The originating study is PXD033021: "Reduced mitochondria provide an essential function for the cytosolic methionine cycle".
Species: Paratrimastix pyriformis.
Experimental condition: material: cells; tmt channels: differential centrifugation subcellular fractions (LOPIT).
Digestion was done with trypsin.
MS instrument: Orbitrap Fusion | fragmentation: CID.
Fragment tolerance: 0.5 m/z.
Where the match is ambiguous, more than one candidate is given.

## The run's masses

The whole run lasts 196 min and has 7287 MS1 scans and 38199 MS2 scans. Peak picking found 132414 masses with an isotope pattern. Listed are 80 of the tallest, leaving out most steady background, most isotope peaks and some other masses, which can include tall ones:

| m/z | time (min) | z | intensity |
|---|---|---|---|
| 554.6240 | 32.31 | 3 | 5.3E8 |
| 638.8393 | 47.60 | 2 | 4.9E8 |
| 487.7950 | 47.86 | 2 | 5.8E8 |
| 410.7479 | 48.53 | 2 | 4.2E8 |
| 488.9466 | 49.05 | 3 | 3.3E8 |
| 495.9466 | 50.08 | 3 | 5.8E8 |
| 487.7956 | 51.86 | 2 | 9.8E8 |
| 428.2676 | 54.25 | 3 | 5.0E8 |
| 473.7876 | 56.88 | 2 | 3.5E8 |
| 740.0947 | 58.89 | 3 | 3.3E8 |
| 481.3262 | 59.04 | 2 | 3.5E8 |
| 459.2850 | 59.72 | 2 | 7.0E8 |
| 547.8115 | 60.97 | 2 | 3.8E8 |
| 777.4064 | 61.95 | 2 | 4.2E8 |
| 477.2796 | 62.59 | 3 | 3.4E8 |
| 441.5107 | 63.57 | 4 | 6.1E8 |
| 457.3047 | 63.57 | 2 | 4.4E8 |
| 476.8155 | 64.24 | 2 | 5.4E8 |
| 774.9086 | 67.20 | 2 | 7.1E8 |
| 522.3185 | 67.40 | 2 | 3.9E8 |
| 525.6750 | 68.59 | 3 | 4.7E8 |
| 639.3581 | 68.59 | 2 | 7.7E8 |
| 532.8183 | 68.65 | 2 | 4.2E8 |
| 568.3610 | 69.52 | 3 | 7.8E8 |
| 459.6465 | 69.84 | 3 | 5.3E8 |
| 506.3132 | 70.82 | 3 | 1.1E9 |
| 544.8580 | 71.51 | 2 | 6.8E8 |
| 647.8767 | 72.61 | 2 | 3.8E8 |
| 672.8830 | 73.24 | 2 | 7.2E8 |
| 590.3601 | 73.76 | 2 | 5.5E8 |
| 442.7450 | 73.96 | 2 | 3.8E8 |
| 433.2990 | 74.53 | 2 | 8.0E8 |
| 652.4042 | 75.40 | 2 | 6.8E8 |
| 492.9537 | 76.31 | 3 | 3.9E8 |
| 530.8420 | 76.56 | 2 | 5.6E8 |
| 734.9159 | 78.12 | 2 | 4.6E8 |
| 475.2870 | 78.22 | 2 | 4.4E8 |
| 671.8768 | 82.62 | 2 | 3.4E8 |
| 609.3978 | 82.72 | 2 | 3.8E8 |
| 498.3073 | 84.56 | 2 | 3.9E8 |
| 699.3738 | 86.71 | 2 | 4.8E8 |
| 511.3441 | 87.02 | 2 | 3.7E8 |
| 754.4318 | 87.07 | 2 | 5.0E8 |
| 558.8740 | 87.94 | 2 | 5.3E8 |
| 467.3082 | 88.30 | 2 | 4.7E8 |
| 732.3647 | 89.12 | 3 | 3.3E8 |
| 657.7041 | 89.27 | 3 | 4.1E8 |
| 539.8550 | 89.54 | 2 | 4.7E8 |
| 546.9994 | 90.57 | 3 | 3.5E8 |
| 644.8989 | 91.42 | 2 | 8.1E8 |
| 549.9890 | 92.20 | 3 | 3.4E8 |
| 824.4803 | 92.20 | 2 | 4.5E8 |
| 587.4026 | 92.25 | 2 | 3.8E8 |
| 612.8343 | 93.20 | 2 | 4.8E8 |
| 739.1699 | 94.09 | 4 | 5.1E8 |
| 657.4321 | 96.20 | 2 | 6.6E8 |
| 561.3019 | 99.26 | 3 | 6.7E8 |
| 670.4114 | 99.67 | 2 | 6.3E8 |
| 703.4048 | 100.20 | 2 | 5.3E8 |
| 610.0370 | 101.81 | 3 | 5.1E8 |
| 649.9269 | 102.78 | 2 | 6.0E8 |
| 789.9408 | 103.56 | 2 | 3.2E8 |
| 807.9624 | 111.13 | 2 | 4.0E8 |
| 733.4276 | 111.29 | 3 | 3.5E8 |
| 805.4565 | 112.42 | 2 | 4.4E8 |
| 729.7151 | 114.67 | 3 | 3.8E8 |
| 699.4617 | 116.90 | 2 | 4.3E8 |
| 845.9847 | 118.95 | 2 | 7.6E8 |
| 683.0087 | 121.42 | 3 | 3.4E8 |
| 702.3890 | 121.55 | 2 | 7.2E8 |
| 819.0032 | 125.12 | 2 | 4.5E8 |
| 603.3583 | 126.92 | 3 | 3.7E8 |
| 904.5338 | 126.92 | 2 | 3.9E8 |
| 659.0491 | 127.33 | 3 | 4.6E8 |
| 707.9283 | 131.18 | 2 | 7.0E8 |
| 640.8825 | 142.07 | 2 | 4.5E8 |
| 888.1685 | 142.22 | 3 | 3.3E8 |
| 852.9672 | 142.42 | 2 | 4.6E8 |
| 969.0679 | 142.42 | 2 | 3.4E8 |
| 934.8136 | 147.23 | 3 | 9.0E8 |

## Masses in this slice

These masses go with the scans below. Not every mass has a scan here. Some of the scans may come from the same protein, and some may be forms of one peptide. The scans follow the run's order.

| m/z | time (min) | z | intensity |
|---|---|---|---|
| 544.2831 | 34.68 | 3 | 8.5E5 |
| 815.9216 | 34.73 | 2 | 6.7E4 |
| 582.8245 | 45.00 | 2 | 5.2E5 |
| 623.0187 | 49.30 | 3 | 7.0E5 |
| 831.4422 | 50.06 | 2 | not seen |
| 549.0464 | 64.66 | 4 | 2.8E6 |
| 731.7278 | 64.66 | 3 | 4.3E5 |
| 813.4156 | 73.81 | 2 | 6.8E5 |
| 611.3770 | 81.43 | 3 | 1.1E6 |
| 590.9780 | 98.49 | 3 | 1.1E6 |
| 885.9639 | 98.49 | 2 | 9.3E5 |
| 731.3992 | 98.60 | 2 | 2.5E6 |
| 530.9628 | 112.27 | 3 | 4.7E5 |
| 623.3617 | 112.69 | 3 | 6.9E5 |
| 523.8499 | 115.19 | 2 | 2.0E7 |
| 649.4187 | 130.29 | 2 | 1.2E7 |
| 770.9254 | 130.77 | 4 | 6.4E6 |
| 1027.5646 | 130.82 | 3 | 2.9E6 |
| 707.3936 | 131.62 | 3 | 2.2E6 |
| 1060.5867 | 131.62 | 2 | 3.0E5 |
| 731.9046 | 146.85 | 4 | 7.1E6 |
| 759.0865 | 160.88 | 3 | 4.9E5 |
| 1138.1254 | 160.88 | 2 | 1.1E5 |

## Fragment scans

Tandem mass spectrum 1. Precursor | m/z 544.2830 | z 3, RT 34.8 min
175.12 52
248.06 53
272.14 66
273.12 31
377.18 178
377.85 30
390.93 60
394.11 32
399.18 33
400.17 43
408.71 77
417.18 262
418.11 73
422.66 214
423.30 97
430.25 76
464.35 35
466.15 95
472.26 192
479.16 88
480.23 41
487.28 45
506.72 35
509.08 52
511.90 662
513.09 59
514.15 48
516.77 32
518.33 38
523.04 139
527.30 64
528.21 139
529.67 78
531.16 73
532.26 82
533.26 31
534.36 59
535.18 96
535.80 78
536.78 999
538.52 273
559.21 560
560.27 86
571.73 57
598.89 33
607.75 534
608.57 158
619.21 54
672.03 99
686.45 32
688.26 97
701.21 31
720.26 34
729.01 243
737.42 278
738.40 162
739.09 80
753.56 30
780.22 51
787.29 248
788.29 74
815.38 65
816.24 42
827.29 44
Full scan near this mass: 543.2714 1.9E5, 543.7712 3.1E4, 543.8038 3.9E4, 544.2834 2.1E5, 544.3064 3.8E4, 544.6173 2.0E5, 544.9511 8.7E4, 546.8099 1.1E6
Ion assignments: {"y1": 175.12, "y7(2+)": 394.11, "y3-H2O": 399.18, "y3-NH3": 400.17, "y3": 417.18, "y3 iso1": 418.11, "b5(2+)": 422.66, "b2": 430.25, "y8(2+)": 472.26, "b7(2+)": 506.72, "y9-NH3(2+) or y9-H2O(2+)": 528.21, "y4": 532.26, "y4 iso1": 533.26, "y9(2+)": 536.78, "p-H2O(3+)": 538.52, "b3": 559.21, "b3 iso1": 560.27, "b9(2+)": 607.75, "y5": 619.21, "b10(2+)": 672.03, "b4": 688.26, "b11(2+)": 729.01, "y7": 787.29, "y7 iso1": 788.29}
Assignment: [TMT6plex]-SLEERPASDQNR 99%

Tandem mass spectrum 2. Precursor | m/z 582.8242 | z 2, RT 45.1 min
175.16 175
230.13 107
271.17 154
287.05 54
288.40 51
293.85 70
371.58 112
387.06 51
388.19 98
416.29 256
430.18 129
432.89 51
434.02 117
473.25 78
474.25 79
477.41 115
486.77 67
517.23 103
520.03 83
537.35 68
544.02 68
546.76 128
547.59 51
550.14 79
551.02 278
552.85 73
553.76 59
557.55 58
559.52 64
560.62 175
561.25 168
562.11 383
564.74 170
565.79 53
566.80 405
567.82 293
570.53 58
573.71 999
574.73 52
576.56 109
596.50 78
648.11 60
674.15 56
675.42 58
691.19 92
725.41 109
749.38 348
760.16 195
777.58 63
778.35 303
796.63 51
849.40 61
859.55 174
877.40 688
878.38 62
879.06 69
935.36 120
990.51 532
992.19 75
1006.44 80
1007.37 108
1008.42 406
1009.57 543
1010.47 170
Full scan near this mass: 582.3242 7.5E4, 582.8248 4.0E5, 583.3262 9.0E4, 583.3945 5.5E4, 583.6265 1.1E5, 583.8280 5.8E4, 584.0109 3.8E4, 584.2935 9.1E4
Ion assignments: {"y1": 175.16, "y2-NH3": 271.17, "b1": 287.05, "a2": 388.19, "b2": 416.29, "y4": 474.25, "b3": 517.23, "y5": 561.25, "p-H2O(2+)": 573.71, "b5": 691.19, "y7": 749.38, "b6": 778.35, "a7": 849.40, "b7": 877.40, "b8": 990.51}
Assignment: [TMT6plex]-GETSSSVLR 99%

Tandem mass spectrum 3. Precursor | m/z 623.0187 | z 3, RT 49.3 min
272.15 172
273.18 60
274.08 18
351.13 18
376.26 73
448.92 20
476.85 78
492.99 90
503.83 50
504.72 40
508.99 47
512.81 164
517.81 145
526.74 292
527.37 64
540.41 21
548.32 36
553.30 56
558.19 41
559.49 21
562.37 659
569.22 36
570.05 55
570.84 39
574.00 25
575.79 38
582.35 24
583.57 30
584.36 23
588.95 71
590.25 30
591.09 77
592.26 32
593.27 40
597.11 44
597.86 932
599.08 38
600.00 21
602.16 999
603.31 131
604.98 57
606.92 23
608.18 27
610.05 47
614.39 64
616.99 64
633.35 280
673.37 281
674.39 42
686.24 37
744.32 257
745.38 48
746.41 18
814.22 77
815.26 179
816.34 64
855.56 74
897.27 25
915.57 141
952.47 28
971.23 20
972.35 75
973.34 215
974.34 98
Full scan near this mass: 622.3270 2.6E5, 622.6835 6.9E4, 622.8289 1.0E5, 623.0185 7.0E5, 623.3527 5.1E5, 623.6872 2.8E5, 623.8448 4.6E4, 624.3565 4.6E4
Ion assignments: {"y1": 376.26, "y7(2+)": 476.85, "b8-H2O(2+)": 517.81, "b8(2+)": 526.74, "b4": 558.19, "b9(2+)": 562.37, "b10(2+)": 597.86, "y3": 602.16, "y3 iso1": 603.31, "b11(2+)": 633.35, "y4": 673.37, "y4 iso1": 674.39, "b5": 686.24, "y5": 744.32, "y5 iso1": 745.38, "b6": 814.22, "y6": 815.26, "y6 iso1": 816.34, "b7": 915.57, "y7": 952.47}
Assignment: [TMT6plex]-GASLQQTHAAAPEK[TMT6plex] 99%

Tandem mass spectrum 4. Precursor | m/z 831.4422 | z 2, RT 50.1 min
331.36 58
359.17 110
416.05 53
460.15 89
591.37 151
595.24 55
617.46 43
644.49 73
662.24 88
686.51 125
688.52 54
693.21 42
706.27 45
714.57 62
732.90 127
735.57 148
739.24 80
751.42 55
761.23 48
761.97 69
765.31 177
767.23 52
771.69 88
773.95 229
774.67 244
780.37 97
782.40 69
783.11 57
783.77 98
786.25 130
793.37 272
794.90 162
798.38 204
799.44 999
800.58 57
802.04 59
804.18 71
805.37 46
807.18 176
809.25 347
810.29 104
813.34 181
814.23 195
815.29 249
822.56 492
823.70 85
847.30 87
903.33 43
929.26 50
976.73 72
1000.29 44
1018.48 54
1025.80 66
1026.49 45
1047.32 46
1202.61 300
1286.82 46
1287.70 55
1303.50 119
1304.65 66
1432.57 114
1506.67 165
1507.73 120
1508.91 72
Ion assignments: {"a1": 331.36, "b1": 359.17, "b2": 460.15, "y3": 591.37, "y4-H2O": 644.49, "y4": 662.24, "b4": 686.51, "b5": 815.29, "p-H2O(2+)": 822.56, "y6": 847.30, "b6": 929.26, "b7": 1000.29, "y9": 1202.61, "y10": 1303.50, "y10 iso1": 1304.65}
Assignment: [TMT6plex]-ETPEENAATNK[TMT6plex] 99%

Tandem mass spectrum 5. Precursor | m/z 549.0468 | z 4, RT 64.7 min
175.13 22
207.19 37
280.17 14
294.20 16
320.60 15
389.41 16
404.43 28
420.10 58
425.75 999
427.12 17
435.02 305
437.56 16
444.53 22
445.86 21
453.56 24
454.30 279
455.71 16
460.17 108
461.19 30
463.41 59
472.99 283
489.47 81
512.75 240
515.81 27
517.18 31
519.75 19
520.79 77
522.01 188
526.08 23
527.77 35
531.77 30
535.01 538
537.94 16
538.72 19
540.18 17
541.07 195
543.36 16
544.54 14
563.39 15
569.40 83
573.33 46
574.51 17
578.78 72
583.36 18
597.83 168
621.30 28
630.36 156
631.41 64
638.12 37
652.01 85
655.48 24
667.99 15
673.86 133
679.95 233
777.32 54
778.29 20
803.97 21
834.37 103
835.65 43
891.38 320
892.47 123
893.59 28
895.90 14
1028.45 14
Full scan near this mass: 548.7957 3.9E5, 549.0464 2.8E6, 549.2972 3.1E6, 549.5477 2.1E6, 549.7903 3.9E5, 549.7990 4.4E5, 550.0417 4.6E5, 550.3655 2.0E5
Ion assignments: {"y1": 175.13, "b3(2+)": 404.43, "y4": 460.17, "y4 iso1": 461.19, "b9(3+)": 472.99, "b10(3+)": 522.01, "b5(2+)": 535.01, "b11(3+)": 541.07, "y5": 573.33, "y5 iso1": 574.51, "b13(3+)": 597.83, "y6": 630.36, "y6 iso1": 631.41, "b7(2+)": 652.01, "b15(3+)": 673.86, "y7": 777.32, "y7 iso1": 778.29, "y15(2+)": 803.97, "y8": 834.37, "y9": 891.38, "y9 iso1": 892.47, "y10": 1028.45}
Assignment: [TMT6plex]-K[TMT6plex]YGTC[Carbamidomethyl]PHGGFGLGVER 99%

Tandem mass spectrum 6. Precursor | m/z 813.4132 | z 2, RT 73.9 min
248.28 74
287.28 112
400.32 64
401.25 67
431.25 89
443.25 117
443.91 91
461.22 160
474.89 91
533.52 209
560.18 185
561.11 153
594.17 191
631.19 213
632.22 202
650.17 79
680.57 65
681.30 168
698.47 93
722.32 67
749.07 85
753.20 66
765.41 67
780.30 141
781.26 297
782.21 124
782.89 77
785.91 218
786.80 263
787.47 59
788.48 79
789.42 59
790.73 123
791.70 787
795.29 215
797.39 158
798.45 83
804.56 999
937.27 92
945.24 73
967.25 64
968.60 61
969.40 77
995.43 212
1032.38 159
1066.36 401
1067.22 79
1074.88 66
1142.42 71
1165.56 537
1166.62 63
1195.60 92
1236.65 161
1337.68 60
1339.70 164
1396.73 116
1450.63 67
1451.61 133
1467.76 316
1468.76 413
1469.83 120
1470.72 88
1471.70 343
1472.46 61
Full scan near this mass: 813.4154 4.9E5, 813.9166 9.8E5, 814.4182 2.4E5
Ion assignments: {"b1": 287.28, "y7-H2O(2+)": 400.32, "b3": 431.25, "y4-H2O": 443.25, "y4": 461.22, "y5": 560.18, "b4": 594.17, "y6": 631.19, "b5": 681.30, "p-H2O(2+)": 804.56, "y8": 945.24, "b7": 995.43, "y9": 1032.38, "b8": 1066.36, "b8 iso1": 1067.22, "b9": 1165.56, "b9 iso1": 1166.62, "y10": 1195.60, "b10": 1236.65, "b11": 1337.68, "y12": 1339.70, "b12": 1451.61}
Assignment: [TMT6plex]-GGSYSQWAVATNR 99%

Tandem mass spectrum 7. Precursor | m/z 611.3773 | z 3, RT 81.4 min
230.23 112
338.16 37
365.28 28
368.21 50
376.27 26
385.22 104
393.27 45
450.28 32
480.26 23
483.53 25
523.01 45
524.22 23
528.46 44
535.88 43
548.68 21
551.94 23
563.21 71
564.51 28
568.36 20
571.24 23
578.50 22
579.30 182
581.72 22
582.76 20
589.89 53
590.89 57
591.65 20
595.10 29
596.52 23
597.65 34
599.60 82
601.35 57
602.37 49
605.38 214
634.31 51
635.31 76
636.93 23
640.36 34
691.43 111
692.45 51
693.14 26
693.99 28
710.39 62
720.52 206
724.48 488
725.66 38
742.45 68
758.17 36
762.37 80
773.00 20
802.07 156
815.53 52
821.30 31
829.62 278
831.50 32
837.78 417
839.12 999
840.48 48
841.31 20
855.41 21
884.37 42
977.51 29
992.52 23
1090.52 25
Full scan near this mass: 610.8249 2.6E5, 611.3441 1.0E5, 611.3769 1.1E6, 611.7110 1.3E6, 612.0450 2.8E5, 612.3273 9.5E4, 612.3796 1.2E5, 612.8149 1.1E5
Ion assignments: {"a1": 365.28, "y3-NH3": 368.21, "y3": 385.22, "b1": 393.27, "b2": 450.28, "y7(2+)": 535.88, "b3": 563.21, "y9(2+)": 599.60, "p-H2O(3+)": 605.38, "b4": 634.31, "y10(2+)": 635.31, "b5": 691.43, "b5 iso1": 692.45, "y12(2+)": 720.52, "b10(2+) or y4-H2O": 724.48, "y4": 742.45, "b6": 762.37, "b11(2+)": 773.00, "b12(2+)": 829.62, "b8": 977.51, "b9": 1090.52}
Assignment: [TMT6plex]-YGLAGASQIK[TMT6plex]PIR 99%

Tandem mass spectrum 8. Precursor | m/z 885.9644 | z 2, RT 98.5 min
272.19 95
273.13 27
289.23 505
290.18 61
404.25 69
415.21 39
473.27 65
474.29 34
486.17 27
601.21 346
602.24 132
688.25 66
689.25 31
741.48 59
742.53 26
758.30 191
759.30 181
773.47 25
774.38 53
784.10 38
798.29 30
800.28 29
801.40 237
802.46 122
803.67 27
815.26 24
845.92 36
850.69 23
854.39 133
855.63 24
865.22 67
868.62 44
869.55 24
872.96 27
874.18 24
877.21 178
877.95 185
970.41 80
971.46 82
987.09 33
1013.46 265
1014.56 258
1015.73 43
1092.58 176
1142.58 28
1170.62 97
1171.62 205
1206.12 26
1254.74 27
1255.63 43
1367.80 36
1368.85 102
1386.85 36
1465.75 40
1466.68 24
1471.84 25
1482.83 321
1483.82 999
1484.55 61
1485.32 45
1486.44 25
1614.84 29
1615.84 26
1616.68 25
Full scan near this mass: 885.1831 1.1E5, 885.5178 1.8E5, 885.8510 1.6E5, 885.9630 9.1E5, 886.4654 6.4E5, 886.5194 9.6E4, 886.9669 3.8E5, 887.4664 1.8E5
Ion assignments: {"y2-NH3": 272.19, "y2": 289.23, "y3": 404.25, "b2": 415.21, "b3": 486.17, "b4": 601.21, "b4 iso1": 602.24, "b5": 688.25, "b5 iso1": 689.25, "y6-NH3": 741.48, "y6-NH3 iso1": 742.53, "y6": 758.30, "a6": 773.47, "b6": 801.40, "b6 iso1": 802.46, "p-H2O(2+)": 877.21, "p-NH3(2+)": 877.95, "y8": 970.41, "b8": 1013.46, "y10": 1170.62, "b10": 1254.74, "b11": 1367.80, "b12-NH3": 1465.75, "b12-NH3 iso1": 1466.68, "b12": 1482.83}
Assignment: [TMT6plex]-ANADSLPDQLLN[Deamidated]NR 95%

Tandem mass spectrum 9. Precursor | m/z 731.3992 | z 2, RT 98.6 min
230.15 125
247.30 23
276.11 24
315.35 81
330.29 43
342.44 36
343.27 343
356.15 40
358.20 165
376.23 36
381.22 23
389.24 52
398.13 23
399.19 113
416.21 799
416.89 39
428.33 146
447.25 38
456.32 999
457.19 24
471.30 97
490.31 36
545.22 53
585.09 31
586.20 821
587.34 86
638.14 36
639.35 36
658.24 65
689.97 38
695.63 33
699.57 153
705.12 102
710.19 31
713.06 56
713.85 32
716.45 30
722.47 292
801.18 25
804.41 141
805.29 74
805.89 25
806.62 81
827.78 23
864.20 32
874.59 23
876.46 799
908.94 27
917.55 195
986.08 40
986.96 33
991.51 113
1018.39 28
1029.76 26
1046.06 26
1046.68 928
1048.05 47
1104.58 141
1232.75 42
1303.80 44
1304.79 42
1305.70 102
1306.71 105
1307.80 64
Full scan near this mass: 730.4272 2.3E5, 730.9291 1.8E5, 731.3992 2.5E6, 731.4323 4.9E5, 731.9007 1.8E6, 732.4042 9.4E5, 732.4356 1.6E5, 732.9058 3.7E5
Ion assignments: {"a1": 330.29, "b1": 358.20, "y4-H2O": 398.13, "y4-NH3": 399.19, "y4": 416.21, "b2": 471.30, "y5": 545.22, "b3": 586.20, "b3 iso1": 587.34, "y6": 658.24, "b4-NH3": 716.45, "p-H2O(2+)": 722.47, "b5": 804.41, "b5 iso1": 805.29, "y8": 876.46, "b6": 917.55, "y9": 991.51, "b7": 1046.68, "y10": 1104.58}
Assignment: [TMT6plex]-QLDFAIEPGSR 99%

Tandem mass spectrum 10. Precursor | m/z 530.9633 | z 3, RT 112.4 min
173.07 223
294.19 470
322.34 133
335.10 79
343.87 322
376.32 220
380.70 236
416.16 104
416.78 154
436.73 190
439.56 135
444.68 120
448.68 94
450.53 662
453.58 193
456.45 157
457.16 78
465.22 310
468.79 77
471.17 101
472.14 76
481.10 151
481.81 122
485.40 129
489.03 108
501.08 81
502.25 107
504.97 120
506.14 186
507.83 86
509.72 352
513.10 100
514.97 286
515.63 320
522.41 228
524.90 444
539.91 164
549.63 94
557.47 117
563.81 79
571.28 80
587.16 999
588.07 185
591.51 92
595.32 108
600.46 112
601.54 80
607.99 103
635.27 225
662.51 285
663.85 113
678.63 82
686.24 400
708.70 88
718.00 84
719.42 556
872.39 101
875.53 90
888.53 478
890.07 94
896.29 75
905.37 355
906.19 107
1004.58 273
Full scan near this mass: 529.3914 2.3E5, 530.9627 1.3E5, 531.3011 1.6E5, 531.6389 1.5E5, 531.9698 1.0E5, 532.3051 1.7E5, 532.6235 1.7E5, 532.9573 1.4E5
Ion assignments: {"y4(2+)": 294.19, "y2": 322.34, "y5(2+)": 343.87, "b2": 416.16, "y6(2+)": 436.73, "y3": 450.53, "b6(2+)": 453.58, "y7(2+)": 465.22, "p-H2O(3+)": 524.90, "b8(2+)": 571.28, "y4": 587.16, "y4 iso1": 588.07, "b9(2+)": 635.27, "b4": 662.51, "y5": 686.24, "b5": 719.42, "y6": 872.39, "b6": 905.37, "b6 iso1": 906.19, "b7": 1004.58}
Assignment: [TMT6plex]-VSVFGWVHQFR 99%

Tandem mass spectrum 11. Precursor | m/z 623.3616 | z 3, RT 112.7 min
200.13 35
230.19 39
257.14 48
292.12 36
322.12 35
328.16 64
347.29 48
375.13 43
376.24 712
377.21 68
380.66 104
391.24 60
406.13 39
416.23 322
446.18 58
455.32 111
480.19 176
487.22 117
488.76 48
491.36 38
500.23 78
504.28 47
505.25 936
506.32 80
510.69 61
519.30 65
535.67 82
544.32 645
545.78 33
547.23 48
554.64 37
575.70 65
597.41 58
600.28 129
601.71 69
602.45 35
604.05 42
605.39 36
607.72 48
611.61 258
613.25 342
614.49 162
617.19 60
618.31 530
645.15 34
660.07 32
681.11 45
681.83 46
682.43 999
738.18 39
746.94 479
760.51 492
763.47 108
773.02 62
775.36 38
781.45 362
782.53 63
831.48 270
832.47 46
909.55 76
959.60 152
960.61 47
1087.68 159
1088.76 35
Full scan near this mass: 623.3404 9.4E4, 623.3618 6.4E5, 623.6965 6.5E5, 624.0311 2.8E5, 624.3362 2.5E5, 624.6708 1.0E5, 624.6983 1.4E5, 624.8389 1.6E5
Ion assignments: {"y1": 376.24, "y1 iso1": 377.21, "b5(2+)": 380.66, "y4(2+)": 391.24, "b6(2+)": 416.23, "y5(2+)": 455.32, "b7(2+)": 480.19, "y2-H2O": 487.22, "b3": 500.23, "y2": 505.25, "y2 iso1": 506.32, "y6(2+)": 519.30, "b8(2+)": 544.32, "y3-H2O": 600.28, "b4": 613.25, "y3": 618.31, "b10(2+)": 682.43, "b11(2+)": 746.94, "b5": 760.51, "y4-H2O": 763.47, "y4": 781.45, "y4 iso1": 782.53, "b6": 831.48, "b6 iso1": 832.47, "y5": 909.55, "b7": 959.60, "b7 iso1": 960.61, "b8": 1087.68, "b8 iso1": 1088.76}
Assignment: [TMT6plex]-AQALFAQQYLEK[TMT6plex] 99%

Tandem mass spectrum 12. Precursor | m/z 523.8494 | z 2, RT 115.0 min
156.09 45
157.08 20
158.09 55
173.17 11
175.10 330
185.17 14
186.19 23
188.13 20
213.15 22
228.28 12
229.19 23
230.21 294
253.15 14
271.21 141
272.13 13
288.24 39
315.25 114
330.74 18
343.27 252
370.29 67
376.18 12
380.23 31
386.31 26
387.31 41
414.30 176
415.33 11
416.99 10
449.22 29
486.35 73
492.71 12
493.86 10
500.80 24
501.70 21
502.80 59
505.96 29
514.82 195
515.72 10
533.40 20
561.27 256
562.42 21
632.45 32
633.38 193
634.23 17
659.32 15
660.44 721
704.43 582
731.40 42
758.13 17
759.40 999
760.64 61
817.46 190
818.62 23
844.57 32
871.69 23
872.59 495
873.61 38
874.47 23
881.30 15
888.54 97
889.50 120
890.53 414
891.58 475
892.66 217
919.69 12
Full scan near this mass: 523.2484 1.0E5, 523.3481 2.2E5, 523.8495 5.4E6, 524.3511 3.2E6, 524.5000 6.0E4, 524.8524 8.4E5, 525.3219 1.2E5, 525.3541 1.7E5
Ion assignments: {"y1-NH3": 158.09, "y1": 175.10, "y2-NH3": 271.21, "y2": 288.24, "a1": 315.25, "b1": 343.27, "y3-NH3": 370.29, "a2": 386.31, "y3": 387.31, "b2": 414.30, "b2 iso1": 415.33, "y4": 486.35, "p-H2O(2+)": 514.82, "a3": 533.40, "b3": 561.27, "b3 iso1": 562.42, "a4": 632.45, "y5": 633.38, "y5 iso1": 634.23, "b4": 660.44, "y6": 704.43, "b5": 759.40, "a6": 844.57, "b6": 872.59, "b6 iso1": 873.61}
Assignment: [TMT6plex]-LAFVVLR 99%

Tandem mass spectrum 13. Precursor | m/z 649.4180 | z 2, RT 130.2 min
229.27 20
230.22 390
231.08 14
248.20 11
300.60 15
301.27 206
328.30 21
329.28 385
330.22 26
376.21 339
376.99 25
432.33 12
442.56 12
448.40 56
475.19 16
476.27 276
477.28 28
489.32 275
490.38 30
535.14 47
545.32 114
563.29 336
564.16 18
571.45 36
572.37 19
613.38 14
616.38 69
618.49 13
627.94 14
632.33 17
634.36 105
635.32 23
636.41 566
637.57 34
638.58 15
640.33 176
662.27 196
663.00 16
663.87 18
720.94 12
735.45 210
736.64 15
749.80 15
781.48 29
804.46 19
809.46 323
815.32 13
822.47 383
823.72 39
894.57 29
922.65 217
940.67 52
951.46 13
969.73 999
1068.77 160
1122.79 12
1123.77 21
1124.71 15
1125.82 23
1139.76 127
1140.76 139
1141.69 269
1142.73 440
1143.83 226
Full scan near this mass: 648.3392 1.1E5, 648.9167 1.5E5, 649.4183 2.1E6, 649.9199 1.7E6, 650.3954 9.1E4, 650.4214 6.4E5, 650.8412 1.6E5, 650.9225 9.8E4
Ion assignments: {"a1": 301.27, "b1": 329.28, "y1": 376.21, "a2": 448.40, "b2": 476.27, "b2 iso1": 477.28, "y2": 489.32, "y2 iso1": 490.38, "b3-H2O": 545.32, "b3": 563.29, "b3 iso1": 564.16, "a4": 634.36, "y3": 636.41, "y3 iso1": 637.57, "p-H2O(2+)": 640.33, "b4": 662.27, "y4": 735.45, "y4 iso1": 736.64, "a5": 781.48, "b5": 809.46, "y5": 822.47, "a6": 894.57, "b6": 922.65, "y6": 969.73}
Assignment: [TMT6plex]-VFSVFLK[TMT6plex] 99%

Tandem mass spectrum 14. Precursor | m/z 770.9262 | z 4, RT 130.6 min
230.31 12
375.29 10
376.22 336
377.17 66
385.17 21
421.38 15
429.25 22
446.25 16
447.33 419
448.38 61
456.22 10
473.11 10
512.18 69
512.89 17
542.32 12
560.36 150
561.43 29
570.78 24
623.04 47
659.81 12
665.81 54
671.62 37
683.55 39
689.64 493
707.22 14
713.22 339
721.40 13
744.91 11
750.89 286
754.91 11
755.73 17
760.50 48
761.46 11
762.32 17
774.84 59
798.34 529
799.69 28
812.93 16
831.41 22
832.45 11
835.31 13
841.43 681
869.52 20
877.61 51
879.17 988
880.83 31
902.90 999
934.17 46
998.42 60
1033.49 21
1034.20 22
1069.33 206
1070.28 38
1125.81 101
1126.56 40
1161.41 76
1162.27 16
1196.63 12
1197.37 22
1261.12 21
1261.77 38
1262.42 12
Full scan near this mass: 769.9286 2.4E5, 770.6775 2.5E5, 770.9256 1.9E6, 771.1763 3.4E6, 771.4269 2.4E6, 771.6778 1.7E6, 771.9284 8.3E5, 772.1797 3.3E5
Ion assignments: {"y1": 376.22, "y1 iso1": 377.17, "y2-H2O": 429.25, "y2": 447.33, "y2 iso1": 448.38, "y3": 560.36, "y3 iso1": 561.43, "y4": 689.64, "y5": 760.50, "y5 iso1": 761.46, "y6": 831.41, "y6 iso1": 832.45, "b11(2+)": 877.61, "b12(2+)": 934.17, "b14(2+)": 1033.49, "b15(2+)": 1069.33, "b16(2+)": 1125.81, "b17(2+)": 1161.41, "b19(2+)": 1261.12}
Assignment: [TMT6plex]-GSYEK[TMT6plex]PPYEDELQAALAAEIAK[TMT6plex] 99%

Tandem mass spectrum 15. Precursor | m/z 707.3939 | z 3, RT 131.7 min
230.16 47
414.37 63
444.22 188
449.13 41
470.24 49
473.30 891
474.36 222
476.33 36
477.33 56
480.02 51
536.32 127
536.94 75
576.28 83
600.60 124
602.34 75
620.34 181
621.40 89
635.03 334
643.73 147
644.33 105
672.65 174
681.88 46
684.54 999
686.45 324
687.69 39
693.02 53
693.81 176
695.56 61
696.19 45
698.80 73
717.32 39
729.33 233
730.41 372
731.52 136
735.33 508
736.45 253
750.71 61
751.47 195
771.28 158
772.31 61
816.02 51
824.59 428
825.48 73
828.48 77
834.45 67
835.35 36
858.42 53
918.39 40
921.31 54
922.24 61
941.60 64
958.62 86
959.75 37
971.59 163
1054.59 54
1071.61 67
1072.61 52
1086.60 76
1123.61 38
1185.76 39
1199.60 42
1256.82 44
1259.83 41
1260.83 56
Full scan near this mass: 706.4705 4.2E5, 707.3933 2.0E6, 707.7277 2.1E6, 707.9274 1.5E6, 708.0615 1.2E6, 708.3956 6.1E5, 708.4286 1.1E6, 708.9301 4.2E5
Ion assignments: {"y2": 473.30, "y2 iso1": 474.36, "b8(2+)": 536.32, "b9(2+)": 600.60, "y3": 620.34, "y3 iso1": 621.40, "b10-H2O(2+)": 635.03, "b10(2+)": 643.73, "b11-H2O(2+)": 684.54, "b11(2+)": 693.81, "y4-H2O": 717.32, "b5": 730.41, "y4": 735.33, "y4 iso1": 736.45, "b13(2+)": 824.59, "y5": 834.45, "y5 iso1": 835.35, "b7": 958.62, "b7 iso1": 959.75, "b8": 1071.61, "b8 iso1": 1072.61, "b9": 1199.60}
Assignment: [TMT6plex]-C[Carbamidomethyl]VLGAPMIQSVDFPK[TMT6plex] 99%

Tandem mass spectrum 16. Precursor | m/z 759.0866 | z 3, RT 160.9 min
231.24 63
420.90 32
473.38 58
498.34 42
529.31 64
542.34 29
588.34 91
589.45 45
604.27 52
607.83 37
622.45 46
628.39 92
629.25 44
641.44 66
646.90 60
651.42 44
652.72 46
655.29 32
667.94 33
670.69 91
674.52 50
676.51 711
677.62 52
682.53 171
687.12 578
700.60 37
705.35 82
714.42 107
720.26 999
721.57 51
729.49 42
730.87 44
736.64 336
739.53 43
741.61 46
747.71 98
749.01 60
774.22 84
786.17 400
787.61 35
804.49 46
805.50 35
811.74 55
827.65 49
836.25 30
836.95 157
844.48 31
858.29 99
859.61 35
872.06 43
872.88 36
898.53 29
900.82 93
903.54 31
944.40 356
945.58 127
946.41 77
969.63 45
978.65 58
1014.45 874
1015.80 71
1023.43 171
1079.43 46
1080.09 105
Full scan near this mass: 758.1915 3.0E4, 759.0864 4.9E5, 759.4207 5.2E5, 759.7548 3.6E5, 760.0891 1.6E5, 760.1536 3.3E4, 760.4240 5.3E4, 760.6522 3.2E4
Ion assignments: {"y2": 231.24, "b3": 529.31, "y6": 604.27, "b4": 628.39, "b4 iso1": 629.25, "b10(2+)": 651.42, "b11(2+)": 687.12, "y7": 705.35, "b5": 729.49, "b12(2+)": 736.64, "b13(2+)": 786.17, "y8": 804.49, "b14(2+)": 836.95, "b15(2+)": 900.82, "y9": 903.54, "b16(2+)": 944.40, "b18(2+)": 1023.43}
Assignment: [TMT6plex]-SLVVTESPMQAVVTQSSALV 99%

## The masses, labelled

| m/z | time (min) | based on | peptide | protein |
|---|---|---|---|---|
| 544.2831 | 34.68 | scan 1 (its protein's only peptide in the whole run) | [TMT6plex]-SLEERPASDQNR | Intraflagellar transport protein 22 (A0ABQ8UUC7) (rests on one peptide) |
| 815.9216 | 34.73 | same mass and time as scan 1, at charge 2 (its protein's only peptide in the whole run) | [TMT6plex]-SLEERPASDQNR | Intraflagellar transport protein 22 (A0ABQ8UUC7) (rests on one peptide) |
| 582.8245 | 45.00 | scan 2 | [TMT6plex]-GETSSSVLR | asparagine--tRNA ligase (A0ABQ8UDE5) |
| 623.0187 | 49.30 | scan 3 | [TMT6plex]-GASLQQTHAAAPEK[TMT6plex] | Arp2/3 complex 41 kDa subunit (A0ABQ8USK1) |
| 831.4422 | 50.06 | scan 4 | [TMT6plex]-ETPEENAATNK[TMT6plex] | ABC transporter F family member 1 (A0ABQ8UQK7) |
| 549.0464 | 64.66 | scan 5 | [TMT6plex]-K[TMT6plex]YGTC[Carbamidomethyl]PHGGFGLGVER | asparagine--tRNA ligase (A0ABQ8UDE5) |
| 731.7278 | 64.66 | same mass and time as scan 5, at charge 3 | [TMT6plex]-K[TMT6plex]YGTC[Carbamidomethyl]PHGGFGLGVER | asparagine--tRNA ligase (A0ABQ8UDE5) |
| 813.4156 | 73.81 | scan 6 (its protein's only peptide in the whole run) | [TMT6plex]-GGSYSQWAVATNR | Uncharacterized protein (A0ABQ8U9A8) (rests on one peptide) |
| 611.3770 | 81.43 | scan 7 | [TMT6plex]-YGLAGASQIK[TMT6plex]PIR | ABC transporter F family member 1 (A0ABQ8UQK7) |
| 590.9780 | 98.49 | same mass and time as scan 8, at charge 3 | [TMT6plex]-ANADSLPDQLLN[Deamidated]NR | asparagine--tRNA ligase (A0ABQ8UDE5) |
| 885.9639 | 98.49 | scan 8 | [TMT6plex]-ANADSLPDQLLN[Deamidated]NR | asparagine--tRNA ligase (A0ABQ8UDE5) |
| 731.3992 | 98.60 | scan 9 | [TMT6plex]-QLDFAIEPGSR | ABC transporter F family member 1 (A0ABQ8UQK7) |
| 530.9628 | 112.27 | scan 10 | [TMT6plex]-VSVFGWVHQFR | asparagine--tRNA ligase (A0ABQ8UDE5) |
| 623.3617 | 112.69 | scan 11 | [TMT6plex]-AQALFAQQYLEK[TMT6plex] | ABC transporter F family member 1 (A0ABQ8UQK7) |
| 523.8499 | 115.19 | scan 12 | [TMT6plex]-LAFVVLR | asparagine--tRNA ligase (A0ABQ8UDE5) |
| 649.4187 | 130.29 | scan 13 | [TMT6plex]-VFSVFLK[TMT6plex] | Arp2/3 complex 41 kDa subunit (A0ABQ8USK1) |
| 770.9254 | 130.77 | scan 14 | [TMT6plex]-GSYEK[TMT6plex]PPYEDELQAALAAEIAK[TMT6plex] | asparagine--tRNA ligase (A0ABQ8UDE5) |
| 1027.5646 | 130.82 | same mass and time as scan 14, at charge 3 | [TMT6plex]-GSYEK[TMT6plex]PPYEDELQAALAAEIAK[TMT6plex] | asparagine--tRNA ligase (A0ABQ8UDE5) |
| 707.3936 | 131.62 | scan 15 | [TMT6plex]-C[Carbamidomethyl]VLGAPMIQSVDFPK[TMT6plex] | asparagine--tRNA ligase (A0ABQ8UDE5) |
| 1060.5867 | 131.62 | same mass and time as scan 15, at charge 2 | [TMT6plex]-C[Carbamidomethyl]VLGAPMIQSVDFPK[TMT6plex] | asparagine--tRNA ligase (A0ABQ8UDE5) |
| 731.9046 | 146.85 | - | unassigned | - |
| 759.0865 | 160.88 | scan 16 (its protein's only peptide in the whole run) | [TMT6plex]-SLVVTESPMQAVVTQSSALV | PH domain-containing protein (A0ABQ8U5X4) (rests on one peptide) |
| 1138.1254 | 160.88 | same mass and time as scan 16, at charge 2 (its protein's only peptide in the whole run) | [TMT6plex]-SLVVTESPMQAVVTQSSALV | PH domain-containing protein (A0ABQ8U5X4) (rests on one peptide) |

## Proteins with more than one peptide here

- Scans 2, 5, 8, 10, 12, 14 and 15: 7 peptides of asparagine--tRNA ligase (PAPYR_7293, A0ABQ8UDE5). These scans cover residues 29-50, 123-133, 139-145, 153-167, 211-224, 230-238 and 499-514 of its 540 residues.
- Scans 3 and 13: 2 peptides of Arp2/3 complex 41 kDa subunit (PAPYR_2099, A0ABQ8USK1). These scans cover residues 184-190 and 355-368 of its 413 residues.
- Scans 4, 7, 9 and 11: 4 peptides of ABC transporter F family member 1 (PAPYR_3329, A0ABQ8UQK7). These scans cover residues 553-564, 679-689, 1536-1546 and 1629-1641 of its 1714 residues.